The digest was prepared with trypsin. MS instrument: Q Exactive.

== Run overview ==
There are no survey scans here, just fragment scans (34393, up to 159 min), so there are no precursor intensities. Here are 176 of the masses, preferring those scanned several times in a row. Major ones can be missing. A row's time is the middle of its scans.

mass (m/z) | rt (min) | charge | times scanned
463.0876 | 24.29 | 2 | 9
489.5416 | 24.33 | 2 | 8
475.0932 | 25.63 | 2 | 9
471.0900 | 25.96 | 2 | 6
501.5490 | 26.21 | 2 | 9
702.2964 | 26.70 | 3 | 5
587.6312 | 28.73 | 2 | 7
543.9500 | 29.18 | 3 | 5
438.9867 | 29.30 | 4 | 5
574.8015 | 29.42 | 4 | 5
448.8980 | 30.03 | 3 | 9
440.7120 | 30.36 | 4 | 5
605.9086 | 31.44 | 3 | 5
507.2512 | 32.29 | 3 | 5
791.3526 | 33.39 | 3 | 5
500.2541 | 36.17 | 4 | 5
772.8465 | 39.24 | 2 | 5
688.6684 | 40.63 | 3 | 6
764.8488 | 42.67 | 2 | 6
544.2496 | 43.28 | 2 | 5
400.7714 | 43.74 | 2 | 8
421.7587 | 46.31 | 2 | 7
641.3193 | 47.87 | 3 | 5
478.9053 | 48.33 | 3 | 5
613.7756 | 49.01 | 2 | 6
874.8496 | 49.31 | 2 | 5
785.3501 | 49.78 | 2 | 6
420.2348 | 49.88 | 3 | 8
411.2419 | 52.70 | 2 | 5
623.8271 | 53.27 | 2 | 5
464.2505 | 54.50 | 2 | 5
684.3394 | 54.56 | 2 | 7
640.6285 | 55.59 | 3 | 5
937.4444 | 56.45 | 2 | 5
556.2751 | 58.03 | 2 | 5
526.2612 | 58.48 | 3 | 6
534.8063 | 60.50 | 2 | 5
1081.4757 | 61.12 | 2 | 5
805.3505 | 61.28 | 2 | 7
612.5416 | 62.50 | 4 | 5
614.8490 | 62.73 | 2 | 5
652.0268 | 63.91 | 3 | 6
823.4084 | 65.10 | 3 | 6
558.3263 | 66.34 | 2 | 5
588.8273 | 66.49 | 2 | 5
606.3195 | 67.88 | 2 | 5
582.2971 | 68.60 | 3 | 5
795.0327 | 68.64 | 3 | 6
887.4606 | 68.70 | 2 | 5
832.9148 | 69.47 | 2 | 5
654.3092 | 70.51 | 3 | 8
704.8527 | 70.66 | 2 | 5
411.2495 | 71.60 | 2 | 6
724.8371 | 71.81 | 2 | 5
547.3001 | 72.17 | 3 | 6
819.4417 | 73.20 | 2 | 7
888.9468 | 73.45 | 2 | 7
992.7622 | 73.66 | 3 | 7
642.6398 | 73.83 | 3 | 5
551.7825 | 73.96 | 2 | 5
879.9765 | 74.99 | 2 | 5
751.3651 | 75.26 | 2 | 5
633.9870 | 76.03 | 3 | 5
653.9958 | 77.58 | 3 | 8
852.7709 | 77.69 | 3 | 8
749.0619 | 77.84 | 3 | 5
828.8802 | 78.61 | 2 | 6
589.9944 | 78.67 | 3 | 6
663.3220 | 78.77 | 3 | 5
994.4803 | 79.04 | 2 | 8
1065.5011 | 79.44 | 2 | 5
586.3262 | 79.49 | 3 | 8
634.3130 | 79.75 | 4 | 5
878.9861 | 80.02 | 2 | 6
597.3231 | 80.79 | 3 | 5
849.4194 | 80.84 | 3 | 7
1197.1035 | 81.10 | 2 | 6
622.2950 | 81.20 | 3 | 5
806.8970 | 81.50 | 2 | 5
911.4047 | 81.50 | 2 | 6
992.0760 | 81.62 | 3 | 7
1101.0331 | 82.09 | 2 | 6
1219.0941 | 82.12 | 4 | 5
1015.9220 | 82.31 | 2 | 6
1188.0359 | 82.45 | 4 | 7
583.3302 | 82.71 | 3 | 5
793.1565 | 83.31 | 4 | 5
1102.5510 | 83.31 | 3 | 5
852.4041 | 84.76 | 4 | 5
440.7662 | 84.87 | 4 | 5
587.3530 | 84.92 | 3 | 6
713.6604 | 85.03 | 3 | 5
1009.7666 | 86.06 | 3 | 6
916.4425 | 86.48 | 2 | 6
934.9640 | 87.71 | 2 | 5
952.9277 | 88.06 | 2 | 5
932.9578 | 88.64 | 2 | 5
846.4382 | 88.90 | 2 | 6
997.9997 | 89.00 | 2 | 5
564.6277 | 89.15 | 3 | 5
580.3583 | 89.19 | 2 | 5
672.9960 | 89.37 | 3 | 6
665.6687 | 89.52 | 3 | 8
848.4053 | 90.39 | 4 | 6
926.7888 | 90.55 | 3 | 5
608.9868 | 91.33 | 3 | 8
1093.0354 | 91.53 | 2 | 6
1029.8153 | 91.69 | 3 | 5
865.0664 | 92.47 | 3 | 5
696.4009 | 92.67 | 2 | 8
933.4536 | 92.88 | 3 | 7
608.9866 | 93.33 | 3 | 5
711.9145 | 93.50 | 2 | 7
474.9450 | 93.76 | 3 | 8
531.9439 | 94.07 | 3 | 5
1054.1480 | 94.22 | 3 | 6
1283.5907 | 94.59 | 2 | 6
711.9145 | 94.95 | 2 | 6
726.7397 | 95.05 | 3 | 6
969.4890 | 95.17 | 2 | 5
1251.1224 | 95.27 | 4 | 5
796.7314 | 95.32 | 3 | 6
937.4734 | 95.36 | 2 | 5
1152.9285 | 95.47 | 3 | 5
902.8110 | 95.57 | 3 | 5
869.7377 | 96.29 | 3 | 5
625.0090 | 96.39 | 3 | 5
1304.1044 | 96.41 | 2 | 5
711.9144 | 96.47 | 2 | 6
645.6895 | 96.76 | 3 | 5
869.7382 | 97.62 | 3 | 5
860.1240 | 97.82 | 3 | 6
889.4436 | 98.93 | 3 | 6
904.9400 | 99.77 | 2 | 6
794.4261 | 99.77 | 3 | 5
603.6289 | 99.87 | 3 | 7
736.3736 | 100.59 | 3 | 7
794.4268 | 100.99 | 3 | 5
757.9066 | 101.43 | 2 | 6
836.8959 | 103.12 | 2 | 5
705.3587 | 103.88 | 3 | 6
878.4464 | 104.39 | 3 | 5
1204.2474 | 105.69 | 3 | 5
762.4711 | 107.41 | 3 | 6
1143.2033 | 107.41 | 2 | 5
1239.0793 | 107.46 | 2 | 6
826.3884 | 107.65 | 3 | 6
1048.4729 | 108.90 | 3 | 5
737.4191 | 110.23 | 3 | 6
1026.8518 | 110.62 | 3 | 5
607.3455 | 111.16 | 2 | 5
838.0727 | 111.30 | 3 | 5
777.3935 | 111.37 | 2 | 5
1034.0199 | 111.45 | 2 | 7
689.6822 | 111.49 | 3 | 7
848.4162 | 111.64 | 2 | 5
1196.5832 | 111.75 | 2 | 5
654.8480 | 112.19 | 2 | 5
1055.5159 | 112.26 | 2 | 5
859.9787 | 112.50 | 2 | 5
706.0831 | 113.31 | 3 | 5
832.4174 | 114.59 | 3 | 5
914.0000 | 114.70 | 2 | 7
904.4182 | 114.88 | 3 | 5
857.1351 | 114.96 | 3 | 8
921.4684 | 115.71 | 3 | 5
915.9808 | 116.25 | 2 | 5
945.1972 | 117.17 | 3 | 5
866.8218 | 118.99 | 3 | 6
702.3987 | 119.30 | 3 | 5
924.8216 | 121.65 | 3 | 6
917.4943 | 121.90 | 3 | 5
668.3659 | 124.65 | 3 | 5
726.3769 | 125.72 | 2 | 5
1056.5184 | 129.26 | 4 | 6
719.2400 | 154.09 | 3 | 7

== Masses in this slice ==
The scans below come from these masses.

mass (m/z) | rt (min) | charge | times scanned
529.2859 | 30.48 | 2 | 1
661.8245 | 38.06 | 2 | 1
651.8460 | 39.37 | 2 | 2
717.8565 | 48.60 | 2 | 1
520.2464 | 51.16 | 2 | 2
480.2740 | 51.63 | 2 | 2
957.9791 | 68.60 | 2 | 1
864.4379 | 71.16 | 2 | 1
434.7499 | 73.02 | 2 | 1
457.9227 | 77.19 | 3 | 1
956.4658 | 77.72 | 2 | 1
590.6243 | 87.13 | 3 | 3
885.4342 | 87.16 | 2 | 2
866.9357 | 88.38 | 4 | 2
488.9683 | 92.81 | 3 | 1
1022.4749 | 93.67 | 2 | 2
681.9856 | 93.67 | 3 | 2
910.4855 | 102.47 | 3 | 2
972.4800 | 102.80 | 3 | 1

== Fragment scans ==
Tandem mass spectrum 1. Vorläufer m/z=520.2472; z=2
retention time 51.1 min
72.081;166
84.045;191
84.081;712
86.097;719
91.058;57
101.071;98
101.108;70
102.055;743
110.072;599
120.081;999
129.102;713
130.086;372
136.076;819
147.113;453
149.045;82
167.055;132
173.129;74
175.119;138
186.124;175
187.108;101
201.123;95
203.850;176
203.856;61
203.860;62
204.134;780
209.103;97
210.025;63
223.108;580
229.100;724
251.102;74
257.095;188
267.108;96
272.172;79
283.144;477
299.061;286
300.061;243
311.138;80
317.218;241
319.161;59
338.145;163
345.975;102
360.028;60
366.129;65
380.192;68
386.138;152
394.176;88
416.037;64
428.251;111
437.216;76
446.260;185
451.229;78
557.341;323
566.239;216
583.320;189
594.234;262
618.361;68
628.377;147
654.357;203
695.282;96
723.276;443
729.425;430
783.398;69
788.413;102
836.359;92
Marked peaks: y1 +K = 147.11, y2 +G = 204.13, y3 +I = 317.22, y4 +E = 446.26, y5 +H = 583.32, y6 +A = 654.36, y7 +E = 783.40, b2 +C(+39.99)L = 257.10, b3 +E = 386.14, b5 +AH = 594.23, b6 +E = 723.28, b7 +I = 836.36, y1-18 = 129.10, y1-17 = 130.09, y2-18 = 186.12, y2-17 = 187.11, y4-18 = 428.25, a2 = 229.10, a5 = 566.24, a6 = 695.28, EAH internal = 338.15, HEI internal = 380.19, HEIG internal = 437.22, LEAH internal = 451.23, imm(E-18) = 84.05, imm(K-17) = 84.08, imm(L/I) = 86.10, imm(K) = 101.11, imm(E) = 102.06, imm(H) = 110.07
Rank 1: C(+39.99)LEAHEIGK
Estimated probability: 75%
Could also be: other - 25%

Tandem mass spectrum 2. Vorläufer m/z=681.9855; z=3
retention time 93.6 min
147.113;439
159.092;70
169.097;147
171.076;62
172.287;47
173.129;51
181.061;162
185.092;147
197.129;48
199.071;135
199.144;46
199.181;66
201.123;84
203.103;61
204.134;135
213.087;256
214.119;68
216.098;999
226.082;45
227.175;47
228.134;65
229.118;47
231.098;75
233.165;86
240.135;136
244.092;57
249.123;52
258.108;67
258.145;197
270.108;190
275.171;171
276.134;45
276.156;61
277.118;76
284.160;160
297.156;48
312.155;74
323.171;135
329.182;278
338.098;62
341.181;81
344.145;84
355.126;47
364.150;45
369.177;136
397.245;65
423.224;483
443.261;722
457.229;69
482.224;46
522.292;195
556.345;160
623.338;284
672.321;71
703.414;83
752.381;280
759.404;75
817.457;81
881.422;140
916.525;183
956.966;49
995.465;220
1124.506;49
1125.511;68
Marked peaks: y1 +K = 147.11, y2 +E = 276.16, y3 +F = 423.22, y4 +V = 522.29, y5 +T = 623.34, y6 +E = 752.38, y7 +E = 881.42, y8 +N = 995.47, y9 +E = 1124.51, b2 +TN = 216.10, b3 +L = 329.18, b6 +LDD = 672.32, y2-18 = 258.15, b2-17 = 199.07, b3-17 = 312.16, TV-28 internal = 173.13, LL-28 internal = 199.18, TV internal = 201.12, TE-28 internal = 203.10, TE-18 internal = 213.09, EN-18 internal = 226.08, LL internal = 227.18, NL internal = 228.13, LD internal = 229.12, TE internal = 231.10, EN internal = 244.09, FT internal = 249.12, FE internal = 277.12, LDD internal = 344.15, DFT internal = 364.15, LLDD internal = 457.23, y9 iso1 = 1125.51
Rank 1: TNLLDDFTENEETVFEK
Estimated probability: 99%

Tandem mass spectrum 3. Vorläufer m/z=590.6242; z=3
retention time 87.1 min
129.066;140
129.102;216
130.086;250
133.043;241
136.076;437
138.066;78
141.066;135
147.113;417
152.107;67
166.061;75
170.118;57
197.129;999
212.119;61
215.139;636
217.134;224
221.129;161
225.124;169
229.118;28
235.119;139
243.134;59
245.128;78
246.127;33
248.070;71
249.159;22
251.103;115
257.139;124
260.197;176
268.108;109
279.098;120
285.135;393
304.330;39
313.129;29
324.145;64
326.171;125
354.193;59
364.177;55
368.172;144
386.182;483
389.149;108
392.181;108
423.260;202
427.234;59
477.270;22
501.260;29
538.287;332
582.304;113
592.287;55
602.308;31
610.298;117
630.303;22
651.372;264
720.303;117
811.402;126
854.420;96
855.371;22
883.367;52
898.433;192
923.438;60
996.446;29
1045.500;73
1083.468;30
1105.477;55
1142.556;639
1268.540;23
Marked peaks: y1 +K = 147.11, y2 +L = 260.20, y3 +Y = 423.26, y4 +D = 538.29, y5 +L = 651.37, y6 +C(+57.02) = 811.40, y7 +S = 898.43, y8 +F = 1045.50, y9 +P = 1142.56, b2 +EL = 243.13, y1-18 = 129.10, y1-17 = 130.09, b2-18 = 225.12, b3-18 = 326.17, b5-18 = 610.30, b7-18 = 854.42, a2 = 215.14, PF-28 internal = 217.13, LD internal = 229.12, HP internal = 235.12, PF internal = 245.13, SC(+57.02) internal = 248.07, DY-28 internal = 251.10, FH-28 internal = 257.14, DY internal = 279.10, FH internal = 285.14, TFH-18 internal = 368.17, TFH internal = 386.18, C(+57.02)LD internal = 389.15, LDY internal = 392.18, PFSC(+57.02)LD internal = 720.30, imm(C(cam)) = 133.04, imm(Y) = 136.08
Rank 1: ELTFHPFSC(+57.02)LDYLK
Estimated probability: 99%

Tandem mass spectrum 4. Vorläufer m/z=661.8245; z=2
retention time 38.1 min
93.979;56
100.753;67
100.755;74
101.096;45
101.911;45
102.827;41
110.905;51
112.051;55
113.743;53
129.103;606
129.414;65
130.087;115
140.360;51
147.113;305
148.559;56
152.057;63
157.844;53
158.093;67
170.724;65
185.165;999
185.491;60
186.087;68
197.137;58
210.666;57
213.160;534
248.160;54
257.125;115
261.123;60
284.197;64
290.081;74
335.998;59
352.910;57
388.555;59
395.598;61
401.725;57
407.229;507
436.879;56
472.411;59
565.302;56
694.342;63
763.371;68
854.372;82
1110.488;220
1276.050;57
Marked peaks: nothing assigned
Rank 1: unidentified

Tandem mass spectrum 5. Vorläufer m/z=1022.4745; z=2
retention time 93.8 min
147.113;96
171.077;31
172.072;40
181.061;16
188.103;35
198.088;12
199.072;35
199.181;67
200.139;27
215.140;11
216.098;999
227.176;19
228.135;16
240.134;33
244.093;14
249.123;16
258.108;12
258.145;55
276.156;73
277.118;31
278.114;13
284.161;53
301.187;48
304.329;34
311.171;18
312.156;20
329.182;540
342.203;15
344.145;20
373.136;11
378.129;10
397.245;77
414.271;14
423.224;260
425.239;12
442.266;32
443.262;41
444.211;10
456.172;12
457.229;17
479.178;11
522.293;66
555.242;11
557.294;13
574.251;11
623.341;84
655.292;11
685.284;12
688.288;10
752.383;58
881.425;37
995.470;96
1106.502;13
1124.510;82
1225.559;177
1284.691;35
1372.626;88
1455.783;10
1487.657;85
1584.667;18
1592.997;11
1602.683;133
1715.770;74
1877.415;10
The same neutral mass as scan 2, in a different charge state and at about the same time. Recurring here: that scan's y2, y3, y4, y5, y6, y7, y8 and y9.
Marked peaks: y1 +K = 147.11, y2 +E = 276.16, y3 +F = 423.22, y4 +V = 522.29, y5 +T = 623.34, y6 +E = 752.38, y7 +E = 881.43, y8 +N = 995.47, y9 +E = 1124.51, y10 +T = 1225.56, y11 +F = 1372.63, y12 +D = 1487.66, y13 +D = 1602.68, y14 +L = 1715.77, b2 +TN = 216.10, b3 +L = 329.18, b4 +L = 442.27, b5 +D = 557.29, y2-18 = 258.15, y9-18 = 1106.50, y13-18 = 1584.67, b2-18 = 198.09, b2-17 = 199.07, b3-18 = 311.17, b3-17 = 312.16, b4-17 = 425.24, b6-17 = 655.29, a2 = 188.10, a3 = 301.19, a4 = 414.27, LL-28 internal = 199.18, NL-28 internal = 200.14, LL internal = 227.18, NL internal = 228.14, EN internal = 244.09, FT internal = 249.12, FE internal = 277.12, LLD internal = 342.20, LDD internal = 344.15, ENE internal = 373.14, DDF internal = 378.13, LLDD internal = 457.23, DDFT internal = 479.18
Rank 1: TNLLDDFTENEETVFEK
Estimated probability: 99%

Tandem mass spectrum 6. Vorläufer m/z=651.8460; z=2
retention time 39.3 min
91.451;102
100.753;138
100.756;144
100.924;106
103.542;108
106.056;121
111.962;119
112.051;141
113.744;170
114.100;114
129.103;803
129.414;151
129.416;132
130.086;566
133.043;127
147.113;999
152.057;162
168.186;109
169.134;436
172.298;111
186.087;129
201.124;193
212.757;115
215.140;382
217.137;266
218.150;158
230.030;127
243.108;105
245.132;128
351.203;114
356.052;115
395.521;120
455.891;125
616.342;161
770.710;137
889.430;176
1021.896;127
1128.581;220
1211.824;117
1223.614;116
Marked peaks: nothing assigned
Rank 1: no peptide assigned

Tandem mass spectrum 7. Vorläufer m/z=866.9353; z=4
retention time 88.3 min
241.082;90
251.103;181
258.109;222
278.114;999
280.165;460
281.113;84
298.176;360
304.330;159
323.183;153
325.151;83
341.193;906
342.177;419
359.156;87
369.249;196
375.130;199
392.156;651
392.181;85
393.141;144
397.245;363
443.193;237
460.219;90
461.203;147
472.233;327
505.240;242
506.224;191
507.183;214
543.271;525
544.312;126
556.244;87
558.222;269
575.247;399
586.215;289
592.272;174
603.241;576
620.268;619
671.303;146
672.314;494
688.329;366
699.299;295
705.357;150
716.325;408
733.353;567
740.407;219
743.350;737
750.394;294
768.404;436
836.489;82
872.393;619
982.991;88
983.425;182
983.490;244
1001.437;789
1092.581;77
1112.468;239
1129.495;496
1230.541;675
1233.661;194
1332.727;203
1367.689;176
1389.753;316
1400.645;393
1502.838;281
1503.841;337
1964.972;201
Marked peaks: y3 +HGK = 341.19, y4 +M = 472.23, y5 +A = 543.27, y6 +E = 672.31, y7 +A = 743.35, y8 +E = 872.39, y9 +E = 1001.44, y10 +Q = 1129.50, y11 +T = 1230.54, y13 +GL = 1400.65, y19 = 1964.97, y19(2+) = 982.99, b3 +LDY = 392.18, b4 +N = 506.22, b5 +N = 620.27, b6 +I = 733.35, y3-18 = 323.18, y9-18 = 983.43, y10-17 = 1112.47, y10-18(2+) = 556.24, b5-17 = 603.24, b6-17 = 716.33, a5 = 592.27, a6 = 705.36, QE internal = 258.11, YN internal = 278.11, PTV-18 internal = 280.17, PTV internal = 298.18, NNI internal = 342.18, TQE internal = 359.16, YNN internal = 392.16, DYN internal = 393.14, PTVV internal = 397.25, YNNI internal = 505.24, DYNN internal = 507.18, PTVVF internal = 544.31
Rank 1: LDYNNIPTVVFSHPPIGTVGLTQEEAEAMHGK
Estimated probability: 99%

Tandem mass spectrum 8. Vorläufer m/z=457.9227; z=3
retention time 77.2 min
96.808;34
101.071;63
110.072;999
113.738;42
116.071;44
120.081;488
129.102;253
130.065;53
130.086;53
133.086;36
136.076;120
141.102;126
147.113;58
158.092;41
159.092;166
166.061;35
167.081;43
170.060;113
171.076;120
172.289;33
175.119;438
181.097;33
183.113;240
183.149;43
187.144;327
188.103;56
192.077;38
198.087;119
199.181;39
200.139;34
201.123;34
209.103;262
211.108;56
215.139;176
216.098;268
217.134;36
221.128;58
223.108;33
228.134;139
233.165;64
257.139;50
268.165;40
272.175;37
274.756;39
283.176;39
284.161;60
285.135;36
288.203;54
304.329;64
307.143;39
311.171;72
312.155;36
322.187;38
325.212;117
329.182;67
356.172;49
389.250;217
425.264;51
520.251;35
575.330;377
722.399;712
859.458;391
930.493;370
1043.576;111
Marked peaks: y1 +R = 175.12, y2 +I = 288.20, y3 +T = 389.25, y4 +W = 575.33, y5 +F = 722.40, y6 +H = 859.46, y7 +A = 930.49, y8 +L = 1043.58, b2 +IN = 228.13, b3 +T = 329.18, y1-17 = 158.09, b2-17 = 211.11, b3-18 = 311.17, b3-17 = 312.16, a2 = 200.14, TL-28 internal = 187.14, NT-28 internal = 188.10, NT-18 internal = 198.09, AH internal = 209.10, TL internal = 215.14, NT internal = 216.10, HF-28 internal = 257.14, HF internal = 285.14, LAH internal = 322.19, AHF internal = 356.17, imm(H) = 110.07, imm(F) = 120.08, imm(W) = 159.09
Rank 1: INTLAHFWTIR
Estimated probability: 99%

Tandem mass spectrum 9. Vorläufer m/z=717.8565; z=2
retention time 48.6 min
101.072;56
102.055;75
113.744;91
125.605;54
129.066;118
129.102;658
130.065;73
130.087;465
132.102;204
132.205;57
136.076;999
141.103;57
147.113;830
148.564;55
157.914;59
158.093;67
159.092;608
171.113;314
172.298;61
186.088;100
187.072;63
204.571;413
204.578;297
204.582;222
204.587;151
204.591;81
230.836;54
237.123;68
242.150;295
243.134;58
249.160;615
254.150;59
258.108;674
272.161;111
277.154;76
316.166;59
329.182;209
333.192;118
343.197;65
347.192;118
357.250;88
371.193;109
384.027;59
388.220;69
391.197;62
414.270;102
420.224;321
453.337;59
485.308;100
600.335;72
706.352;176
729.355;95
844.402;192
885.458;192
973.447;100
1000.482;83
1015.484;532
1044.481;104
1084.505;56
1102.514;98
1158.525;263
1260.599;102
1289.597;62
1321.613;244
Marked peaks: y1 +K = 147.11, y2 +W = 333.19, y3 +S = 420.22, y6 +PPD = 729.36, y7 +R = 885.46, y8 +D = 1000.48, y11 +GTY = 1321.61, b2 +IG = 171.11, b3 +T = 272.16, b6 +YDR = 706.35, b9 +PPD = 1015.48, b10 +S = 1102.51, y1-18 = 129.10, y1-17 = 130.09, y2-17 = 316.17, b3-18 = 254.15, b10-18 = 1084.51, imm(Y) = 136.08, imm(W) = 159.09
Rank 1: IGTYDRPPDSWK
Estimated probability: 99%

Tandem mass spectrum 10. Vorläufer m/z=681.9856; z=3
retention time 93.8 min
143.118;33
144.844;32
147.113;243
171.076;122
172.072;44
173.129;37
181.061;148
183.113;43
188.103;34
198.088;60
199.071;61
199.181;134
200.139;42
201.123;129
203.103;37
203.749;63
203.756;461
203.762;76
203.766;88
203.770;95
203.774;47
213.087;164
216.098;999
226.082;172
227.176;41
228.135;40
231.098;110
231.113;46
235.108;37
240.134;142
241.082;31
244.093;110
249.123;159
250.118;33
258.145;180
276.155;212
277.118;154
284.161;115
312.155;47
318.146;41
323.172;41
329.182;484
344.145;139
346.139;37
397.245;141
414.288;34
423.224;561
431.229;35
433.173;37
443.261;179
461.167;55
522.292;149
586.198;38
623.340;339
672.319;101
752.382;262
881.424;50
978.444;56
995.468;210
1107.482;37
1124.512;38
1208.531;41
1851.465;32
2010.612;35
The same precursor as scan 2 and at about the same time. Shared peaks include that scan's y2, y3, y4, y5, y6, y7, y8 and y9.
Marked peaks: y1 +K = 147.11, y2 +E = 276.16, y3 +F = 423.22, y4 +V = 522.29, y5 +T = 623.34, y6 +E = 752.38, y7 +E = 881.42, y8 +N = 995.47, y9 +E = 1124.51, b2 +TN = 216.10, b3 +L = 329.18, b6 +LDD = 672.32, y2-18 = 258.15, y8-17 = 978.44, y9-17 = 1107.48, y10-17 = 1208.53, b2-18 = 198.09, b2-17 = 199.07, b3-17 = 312.16, a2 = 188.10, TV-28 internal = 173.13, TV-18 internal = 183.11, LL-28 internal = 199.18, NL-28 internal = 200.14, TV internal = 201.12, TE-28 internal = 203.10, TE-18 internal = 213.09, EN-18 internal = 226.08, LL internal = 227.18, NL internal = 228.14, TE internal = 231.10, FT-18 internal = 231.11, EN internal = 244.09, FT internal = 249.12, FE internal = 277.12, LDD internal = 344.15
Rank 1: TNLLDDFTENEETVFEK
Estimated probability: 99%

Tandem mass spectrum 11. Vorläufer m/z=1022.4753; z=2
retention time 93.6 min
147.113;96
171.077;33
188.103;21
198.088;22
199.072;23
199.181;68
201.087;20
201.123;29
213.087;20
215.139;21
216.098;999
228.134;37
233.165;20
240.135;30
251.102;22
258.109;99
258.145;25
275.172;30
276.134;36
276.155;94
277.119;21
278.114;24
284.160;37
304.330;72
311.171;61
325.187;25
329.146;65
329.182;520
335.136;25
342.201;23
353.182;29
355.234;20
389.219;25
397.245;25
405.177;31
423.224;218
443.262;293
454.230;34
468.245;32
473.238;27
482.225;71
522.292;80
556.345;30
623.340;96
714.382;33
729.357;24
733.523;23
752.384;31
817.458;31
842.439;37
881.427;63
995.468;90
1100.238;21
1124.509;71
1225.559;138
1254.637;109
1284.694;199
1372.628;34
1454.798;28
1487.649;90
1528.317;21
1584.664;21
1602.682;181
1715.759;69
The same neutral mass as scan 10, at another charge and at about the same time. Recurring here: scan 10's y2, y3, y4, y5, y6, y7, y8 and y9.
Marked peaks: y1 +K = 147.11, y2 +E = 276.16, y3 +F = 423.22, y4 +V = 522.29, y5 +T = 623.34, y6 +E = 752.38, y7 +E = 881.43, y8 +N = 995.47, y9 +E = 1124.51, y10 +T = 1225.56, y11 +F = 1372.63, y12 +D = 1487.65, y13 +D = 1602.68, y14 +L = 1715.76, b2 +TN = 216.10, b3 +L = 329.18, y2-18 = 258.15, y13-18 = 1584.66, b2-18 = 198.09, b2-17 = 199.07, b3-18 = 311.17, a2 = 188.10, TV internal = 201.12, NL internal = 228.13, FE internal = 277.12, LLD internal = 342.20
Rank 1: TNLLDDFTENEETVFEK
Estimated probability: 99%

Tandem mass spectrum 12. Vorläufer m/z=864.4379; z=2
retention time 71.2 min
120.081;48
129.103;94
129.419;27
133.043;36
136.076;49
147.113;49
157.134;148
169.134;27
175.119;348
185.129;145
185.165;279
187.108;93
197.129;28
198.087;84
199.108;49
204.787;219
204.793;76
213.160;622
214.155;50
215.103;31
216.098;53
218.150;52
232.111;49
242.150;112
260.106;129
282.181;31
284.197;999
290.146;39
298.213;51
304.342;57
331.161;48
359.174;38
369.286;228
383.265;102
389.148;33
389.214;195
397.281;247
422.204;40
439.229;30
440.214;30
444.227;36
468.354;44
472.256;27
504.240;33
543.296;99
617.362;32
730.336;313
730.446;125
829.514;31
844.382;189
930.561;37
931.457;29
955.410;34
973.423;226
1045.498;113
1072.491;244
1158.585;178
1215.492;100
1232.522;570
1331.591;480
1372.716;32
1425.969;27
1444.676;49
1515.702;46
Marked peaks: y1 +R = 175.12, y2 +D = 290.15, y3 +V = 389.21, y4 +D = 504.24, y6 +PE = 730.34, y7 +N = 844.38, y8 +E = 973.42, y9 +V = 1072.49, y10 +C(+57.02) = 1232.52, y11 +V = 1331.59, y12 +I = 1444.68, y13 +A = 1515.70, b2 +VL = 213.16, b3 +A = 284.20, b4 +I = 397.28, y8-18 = 955.41, y10-17 = 1215.49, a2 = 185.17, a4 = 369.29, LA-28 internal = 157.13, LA internal = 185.13, DV-28 internal = 187.11, DV internal = 215.10, VC(+57.02)-28 internal = 232.11, VC(+57.02) internal = 260.11, LAI internal = 298.21, VC(+57.02)V internal = 359.17, C(+57.02)VE internal = 389.15, VENP internal = 440.21, AIVC(+57.02) internal = 444.23, IVC(+57.02)V internal = 472.26, imm(C(cam)) = 133.04
Rank 1: VLAIVC(+57.02)VENPEDVDR
Estimated probability: 99%

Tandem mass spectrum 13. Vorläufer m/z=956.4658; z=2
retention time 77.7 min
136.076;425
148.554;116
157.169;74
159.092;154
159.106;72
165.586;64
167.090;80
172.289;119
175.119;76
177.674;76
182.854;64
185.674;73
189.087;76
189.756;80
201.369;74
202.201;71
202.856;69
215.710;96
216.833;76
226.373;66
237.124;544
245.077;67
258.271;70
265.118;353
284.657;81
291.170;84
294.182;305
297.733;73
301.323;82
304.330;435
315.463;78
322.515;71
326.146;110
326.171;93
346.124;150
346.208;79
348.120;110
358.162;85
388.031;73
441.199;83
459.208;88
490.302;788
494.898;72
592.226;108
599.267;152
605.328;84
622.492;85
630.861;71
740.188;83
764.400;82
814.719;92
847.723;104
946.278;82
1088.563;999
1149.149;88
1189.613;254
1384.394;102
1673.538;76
Marked peaks: y2 +FK = 294.18, y4 +PV = 490.30, y5 +D = 605.33, y10 = 1088.56, y11 +T = 1189.61, b2 +TY = 265.12, b5-18 = 592.23, a2 = 237.12, DE internal = 245.08, PID internal = 326.17, TDE internal = 346.12, DEL internal = 358.16, TDEL internal = 459.21, PIDSAD internal = 599.27, imm(Y) = 136.08
Rank 1: TYTDELTPIDSADPVFK
Estimated probability: 90%

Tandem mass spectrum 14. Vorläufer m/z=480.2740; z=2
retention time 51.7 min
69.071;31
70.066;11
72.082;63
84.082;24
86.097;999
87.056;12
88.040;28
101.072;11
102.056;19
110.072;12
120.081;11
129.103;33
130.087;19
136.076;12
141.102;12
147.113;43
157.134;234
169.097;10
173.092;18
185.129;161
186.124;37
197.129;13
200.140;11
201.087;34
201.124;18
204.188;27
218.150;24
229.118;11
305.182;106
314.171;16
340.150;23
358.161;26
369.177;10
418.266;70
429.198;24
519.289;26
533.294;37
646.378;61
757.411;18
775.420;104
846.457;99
Marked peaks: y1 +K = 147.11, y2 +A = 218.15, y3 +S = 305.18, y4 +I = 418.27, y5 +D = 533.29, y6 +L = 646.38, y7 +E = 775.42, y8 +A = 846.46, b2 +IA = 185.13, b3 +E = 314.17, y1-18 = 129.10, y1-17 = 130.09, y2-18 = 200.14, y2-17 = 201.12, y7-18 = 757.41, a2 = 157.13, AE-28 internal = 173.09, AE internal = 201.09, LD internal = 229.12, ELD-18 internal = 340.15, ELD internal = 358.16, AELD internal = 429.20, imm(K-17) = 84.08, imm(L/I) = 86.10, imm(D) = 88.04, imm(E) = 102.06
Rank 1: IAELDISAK
Estimated probability: 99%

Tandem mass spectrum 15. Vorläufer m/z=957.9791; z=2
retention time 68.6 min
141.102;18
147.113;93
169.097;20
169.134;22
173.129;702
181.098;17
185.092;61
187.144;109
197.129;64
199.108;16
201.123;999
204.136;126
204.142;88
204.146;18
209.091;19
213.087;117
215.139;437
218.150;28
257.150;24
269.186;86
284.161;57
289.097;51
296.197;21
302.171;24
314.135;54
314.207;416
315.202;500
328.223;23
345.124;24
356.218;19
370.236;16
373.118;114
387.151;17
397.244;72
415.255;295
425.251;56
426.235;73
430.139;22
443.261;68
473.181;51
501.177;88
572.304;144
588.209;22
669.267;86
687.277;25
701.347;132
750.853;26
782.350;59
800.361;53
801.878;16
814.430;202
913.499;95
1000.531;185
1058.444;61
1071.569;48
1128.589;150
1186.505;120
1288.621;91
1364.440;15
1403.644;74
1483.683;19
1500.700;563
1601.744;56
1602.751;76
Marked peaks: y1 +K = 147.11, y2 +A = 218.15, y3 +P = 315.20, y4 +Q = 443.26, y5 +E = 572.30, y6 +E = 701.35, y7 +L = 814.43, y8 +V = 913.50, y9 +S = 1000.53, y10 +A = 1071.57, y11 +G = 1128.59, y12 +C(+57.02) = 1288.62, y13 +D = 1403.64, y14 +P = 1500.70, y14(2+) = 750.85, y15 +T = 1601.74, b2 +SL = 201.12, b3 +L = 314.21, b4 +T = 415.26, y4-18 = 425.25, y4-17 = 426.24, y14-17 = 1483.68, b3-18 = 296.20, b4-18 = 397.24, a2 = 173.13, PA-28 internal = 141.10, PA internal = 169.10, TP-18 internal = 181.10, PD-28 internal = 185.09, LT-28 internal = 187.14, LT-18 internal = 197.13, TP internal = 199.11, PD internal = 213.09, LT internal = 215.14, C(+57.02)GA internal = 289.10, TPD internal = 314.14, LLT internal = 328.22, PDC(+57.02) internal = 373.12, EEQ internal = 387.15, PDC(+57.02)G internal = 430.14, PDC(+57.02)GA internal = 501.18, PDC(+57.02)GAS internal = 588.21, y15 iso1 = 1602.75
Rank 1: SLLTPDC(+57.02)GASVLEEQPAK
Estimated probability: 99%

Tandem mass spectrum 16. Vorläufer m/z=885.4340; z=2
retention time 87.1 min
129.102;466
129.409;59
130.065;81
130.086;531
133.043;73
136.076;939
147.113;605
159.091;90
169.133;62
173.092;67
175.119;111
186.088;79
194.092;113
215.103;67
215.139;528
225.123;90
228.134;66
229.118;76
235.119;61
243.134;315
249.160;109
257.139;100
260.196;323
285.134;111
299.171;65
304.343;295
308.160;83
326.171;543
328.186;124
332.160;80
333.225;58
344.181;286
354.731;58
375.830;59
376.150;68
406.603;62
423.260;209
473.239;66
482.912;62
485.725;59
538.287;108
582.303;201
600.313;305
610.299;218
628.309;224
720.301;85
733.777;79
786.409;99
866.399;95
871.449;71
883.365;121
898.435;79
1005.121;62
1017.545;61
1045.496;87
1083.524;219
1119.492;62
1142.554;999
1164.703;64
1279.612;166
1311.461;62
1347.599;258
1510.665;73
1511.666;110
The same neutral mass as scan 3, in a different charge state and at about the same time. Recurring here: that scan's b2, y1, y2, y3, y4, y7, y8 and y9.
Marked peaks: y1 +K = 147.11, y2 +L = 260.20, y3 +Y = 423.26, y4 +D = 538.29, y7 +SC(+57.02)L = 898.44, y8 +F = 1045.50, y9 +P = 1142.55, y10 +H = 1279.61, b2 +EL = 243.13, b3 +T = 344.18, b5 +FH = 628.31, b9 = 1119.49, b11 +LD = 1347.60, b12 +Y = 1510.67, y1-18 = 129.10, y1-17 = 130.09, b2-18 = 225.12, b3-18 = 326.17, b4-18 = 473.24, b5-18 = 610.30, a2 = 215.14, a5 = 600.31, LD internal = 229.12, HP internal = 235.12, FH-28 internal = 257.14, FH internal = 285.13, PFS internal = 332.16, PFSC(+57.02)LD internal = 720.30, imm(C(cam)) = 133.04, imm(Y) = 136.08, b12 iso1 = 1511.67
Rank 1: ELTFHPFSC(+57.02)LDYLK
Estimated probability: 99%

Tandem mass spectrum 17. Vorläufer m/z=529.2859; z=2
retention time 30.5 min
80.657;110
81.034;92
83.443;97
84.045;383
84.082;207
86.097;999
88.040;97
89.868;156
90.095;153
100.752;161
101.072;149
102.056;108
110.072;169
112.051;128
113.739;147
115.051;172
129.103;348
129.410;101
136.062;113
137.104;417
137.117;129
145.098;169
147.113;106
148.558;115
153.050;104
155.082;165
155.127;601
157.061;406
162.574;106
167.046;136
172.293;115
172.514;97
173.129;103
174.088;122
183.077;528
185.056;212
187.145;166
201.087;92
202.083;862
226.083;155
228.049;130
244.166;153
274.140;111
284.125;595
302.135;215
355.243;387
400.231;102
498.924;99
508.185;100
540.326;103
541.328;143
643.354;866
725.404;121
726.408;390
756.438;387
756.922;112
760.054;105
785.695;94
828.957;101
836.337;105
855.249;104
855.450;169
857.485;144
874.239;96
Marked peaks: y1 +K = 147.11, y2 +P = 244.17, y5 +DQR = 643.35, y6 +I = 756.44, y7 +T = 857.49, b2 +(+42.01)-SA = 201.09, b3 +T = 302.14, y1-18 = 129.10, b2-18 = 183.08, b3-18 = 284.13, a1 = 102.06, a3 = 274.14, imm(Q-17) = 84.05, imm(K-17) = 84.08, imm(L/I) = 86.10, imm(D) = 88.04, imm(Q) = 101.07
Rank 1: (+42.01)-SATIDQRPK
Estimated probability: 65%
Could also be: other - 35%

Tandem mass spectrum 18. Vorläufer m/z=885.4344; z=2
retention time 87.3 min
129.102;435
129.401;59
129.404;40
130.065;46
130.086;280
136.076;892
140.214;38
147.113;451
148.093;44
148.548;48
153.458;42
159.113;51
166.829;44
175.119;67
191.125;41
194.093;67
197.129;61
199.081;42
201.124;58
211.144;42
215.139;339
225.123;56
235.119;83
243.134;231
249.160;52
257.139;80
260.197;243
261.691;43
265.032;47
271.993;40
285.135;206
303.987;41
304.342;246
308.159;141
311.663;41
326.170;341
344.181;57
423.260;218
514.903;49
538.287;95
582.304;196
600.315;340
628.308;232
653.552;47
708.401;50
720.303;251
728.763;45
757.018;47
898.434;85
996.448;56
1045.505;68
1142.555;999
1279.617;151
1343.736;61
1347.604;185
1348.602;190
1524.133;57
Same precursor as scan 16 and at about the same time. Shared peaks include scan 16's y1, y2, y3, y4, y7, y8, y9 and y10.
Marked peaks: y1 +K = 147.11, y2 +L = 260.20, y3 +Y = 423.26, y4 +D = 538.29, y7 +SC(+57.02)L = 898.43, y8 +F = 1045.51, y9 +P = 1142.56, y10 +H = 1279.62, b2 +EL = 243.13, b3 +T = 344.18, b5 +FH = 628.31, b11 = 1347.60, y1-18 = 129.10, y1-17 = 130.09, b2-18 = 225.12, b3-18 = 326.17, a2 = 215.14, a5 = 600.32, HP internal = 235.12, FH-28 internal = 257.14, FH internal = 285.14, PFSC(+57.02)LD internal = 720.30, imm(Y) = 136.08, b11 iso1 = 1348.60
Rank 1: ELTFHPFSC(+57.02)LDYLK
Estimated probability: 99%

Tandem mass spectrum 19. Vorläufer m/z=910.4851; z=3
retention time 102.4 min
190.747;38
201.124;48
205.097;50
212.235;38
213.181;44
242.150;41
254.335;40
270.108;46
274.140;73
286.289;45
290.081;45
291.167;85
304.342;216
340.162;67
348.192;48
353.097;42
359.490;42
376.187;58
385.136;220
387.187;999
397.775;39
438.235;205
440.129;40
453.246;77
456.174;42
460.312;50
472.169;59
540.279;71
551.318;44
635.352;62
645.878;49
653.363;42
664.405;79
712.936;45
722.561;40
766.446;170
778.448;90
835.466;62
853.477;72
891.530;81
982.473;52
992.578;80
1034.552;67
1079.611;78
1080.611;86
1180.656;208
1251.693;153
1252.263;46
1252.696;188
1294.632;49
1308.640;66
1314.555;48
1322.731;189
Marked peaks: y3 +GSK = 291.17, y4 +F = 438.24, y5 +L = 551.32, y6 +L = 664.41, y7 +N = 778.45, y8 +I = 891.53, y9 +T = 992.58, y10 +S = 1079.61, y11 +T = 1180.66, y12 +A = 1251.69, y13 +A = 1322.73, b3 +TTH = 340.16, b4 +L = 453.25, b5 +S = 540.28, b6 +I = 653.36, b7 +I = 766.45, b8 +S = 853.48, b13 = 1308.64, y3-17 = 274.14, b6-18 = 635.35, b8-18 = 835.47, LS internal = 201.12, FG internal = 205.10, AVA internal = 242.15, PDG internal = 270.11, PDGD internal = 385.14, PDGDA internal = 456.17, y10 iso1 = 1080.61, y12 iso1 = 1252.70
Rank 1: TTHLSIISPDGDAVAATSTINLLFGSK
Estimated probability: 99%

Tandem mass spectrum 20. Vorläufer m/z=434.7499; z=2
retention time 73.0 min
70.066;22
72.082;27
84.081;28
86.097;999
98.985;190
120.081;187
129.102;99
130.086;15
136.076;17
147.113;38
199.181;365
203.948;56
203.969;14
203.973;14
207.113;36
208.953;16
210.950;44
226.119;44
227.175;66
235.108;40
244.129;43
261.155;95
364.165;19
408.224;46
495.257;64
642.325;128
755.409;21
Marked peaks: y1 +K = 147.11, y2 +N = 261.16, y3 +F = 408.22, y4 +S = 495.26, y5 +F = 642.33, y6 +L = 755.41, b2 +LL = 227.18, y1-18 = 129.10, y1-17 = 130.09, y2-17 = 244.13, a2 = 199.18, FS-28 internal = 207.11, FS internal = 235.11, imm(K-17) = 84.08, imm(L/I) = 86.10, imm(F) = 120.08
Rank 1: LLFSFNK
Estimated probability: 99%

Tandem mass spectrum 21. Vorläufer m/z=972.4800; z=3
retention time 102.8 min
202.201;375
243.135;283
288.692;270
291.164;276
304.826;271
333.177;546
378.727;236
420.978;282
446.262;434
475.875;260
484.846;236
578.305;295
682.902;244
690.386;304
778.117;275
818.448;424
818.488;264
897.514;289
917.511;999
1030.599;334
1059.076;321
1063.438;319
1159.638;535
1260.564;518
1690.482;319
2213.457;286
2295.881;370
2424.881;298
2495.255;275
Marked peaks: y3 +GEK = 333.18, y4 +I = 446.26, y6 +LM = 690.39, y7 +Q = 818.45, y8 +V = 917.51, y9 +I = 1030.60, y10 +E = 1159.64
Rank 1: ESDNSTALHLAC(+57.02)AQGSLEIVQLMIGEK via the M+1 peak
Estimated probability: 60%
Could also be: ESDN(+0.98)STALHLAC(+57.02)AQGSLEIVQLMIGEK - 25%; ESDNSTALHLAC(+57.02)AQ(+0.98)GSLEIVQLMIGEK - 5%
Deamidation and a 13C precursor both add about 1 Da.

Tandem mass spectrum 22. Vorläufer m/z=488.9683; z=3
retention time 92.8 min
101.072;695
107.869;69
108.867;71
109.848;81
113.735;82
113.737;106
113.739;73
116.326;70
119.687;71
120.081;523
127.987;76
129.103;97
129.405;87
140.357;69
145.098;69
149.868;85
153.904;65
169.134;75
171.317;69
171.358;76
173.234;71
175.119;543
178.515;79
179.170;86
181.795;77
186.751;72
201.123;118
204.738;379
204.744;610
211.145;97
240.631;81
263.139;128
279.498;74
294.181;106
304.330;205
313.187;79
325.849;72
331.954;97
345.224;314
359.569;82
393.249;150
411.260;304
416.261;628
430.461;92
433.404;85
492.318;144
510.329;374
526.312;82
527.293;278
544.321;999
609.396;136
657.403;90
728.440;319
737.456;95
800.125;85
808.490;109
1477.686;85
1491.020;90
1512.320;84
Marked peaks: y1 +R = 175.12, y3 +AV = 345.22, y4 +A = 416.26, y5 +Q = 544.32, y6 +L = 657.40, y7 +A = 728.44, b4 = 411.26, b5 +V = 510.33, b6 +V = 609.40, b7 +Q = 737.46, b8 +A = 808.49, y5-17 = 527.29, b4-18 = 393.25, b5-18 = 492.32, a2 = 169.13, TV internal = 201.12, PI internal = 211.15, QAL internal = 313.19, imm(Q) = 101.07
Rank 1: VPITVVQALQAAVR
Estimated probability: 99%

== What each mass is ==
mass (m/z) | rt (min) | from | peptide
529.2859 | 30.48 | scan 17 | (+42.01)-SATIDQRPK (uncertain)
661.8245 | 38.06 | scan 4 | unknown
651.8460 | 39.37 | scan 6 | unknown
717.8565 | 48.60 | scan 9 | IGTYDRPPDSWK
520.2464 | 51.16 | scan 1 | C(+39.99)LEAHEIGK (uncertain)
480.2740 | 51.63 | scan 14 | IAELDISAK
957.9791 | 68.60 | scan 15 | SLLTPDC(+57.02)GASVLEEQPAK
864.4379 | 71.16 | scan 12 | VLAIVC(+57.02)VENPEDVDR
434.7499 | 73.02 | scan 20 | LLFSFNK
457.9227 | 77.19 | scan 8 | INTLAHFWTIR
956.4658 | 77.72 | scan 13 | TYTDELTPIDSADPVFK
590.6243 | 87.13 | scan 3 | ELTFHPFSC(+57.02)LDYLK
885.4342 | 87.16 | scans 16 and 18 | ELTFHPFSC(+57.02)LDYLK
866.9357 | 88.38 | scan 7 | LDYNNIPTVVFSHPPIGTVGLTQEEAEAMHGK
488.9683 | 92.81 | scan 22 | VPITVVQALQAAVR
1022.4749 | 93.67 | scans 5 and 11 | TNLLDDFTENEETVFEK
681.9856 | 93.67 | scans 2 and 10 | TNLLDDFTENEETVFEK
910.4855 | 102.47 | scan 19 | TTHLSIISPDGDAVAATSTINLLFGSK
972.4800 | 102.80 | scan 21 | ESDNSTALHLAC(+57.02)AQGSLEIVQLMIGEK via the M+1 peak (uncertain)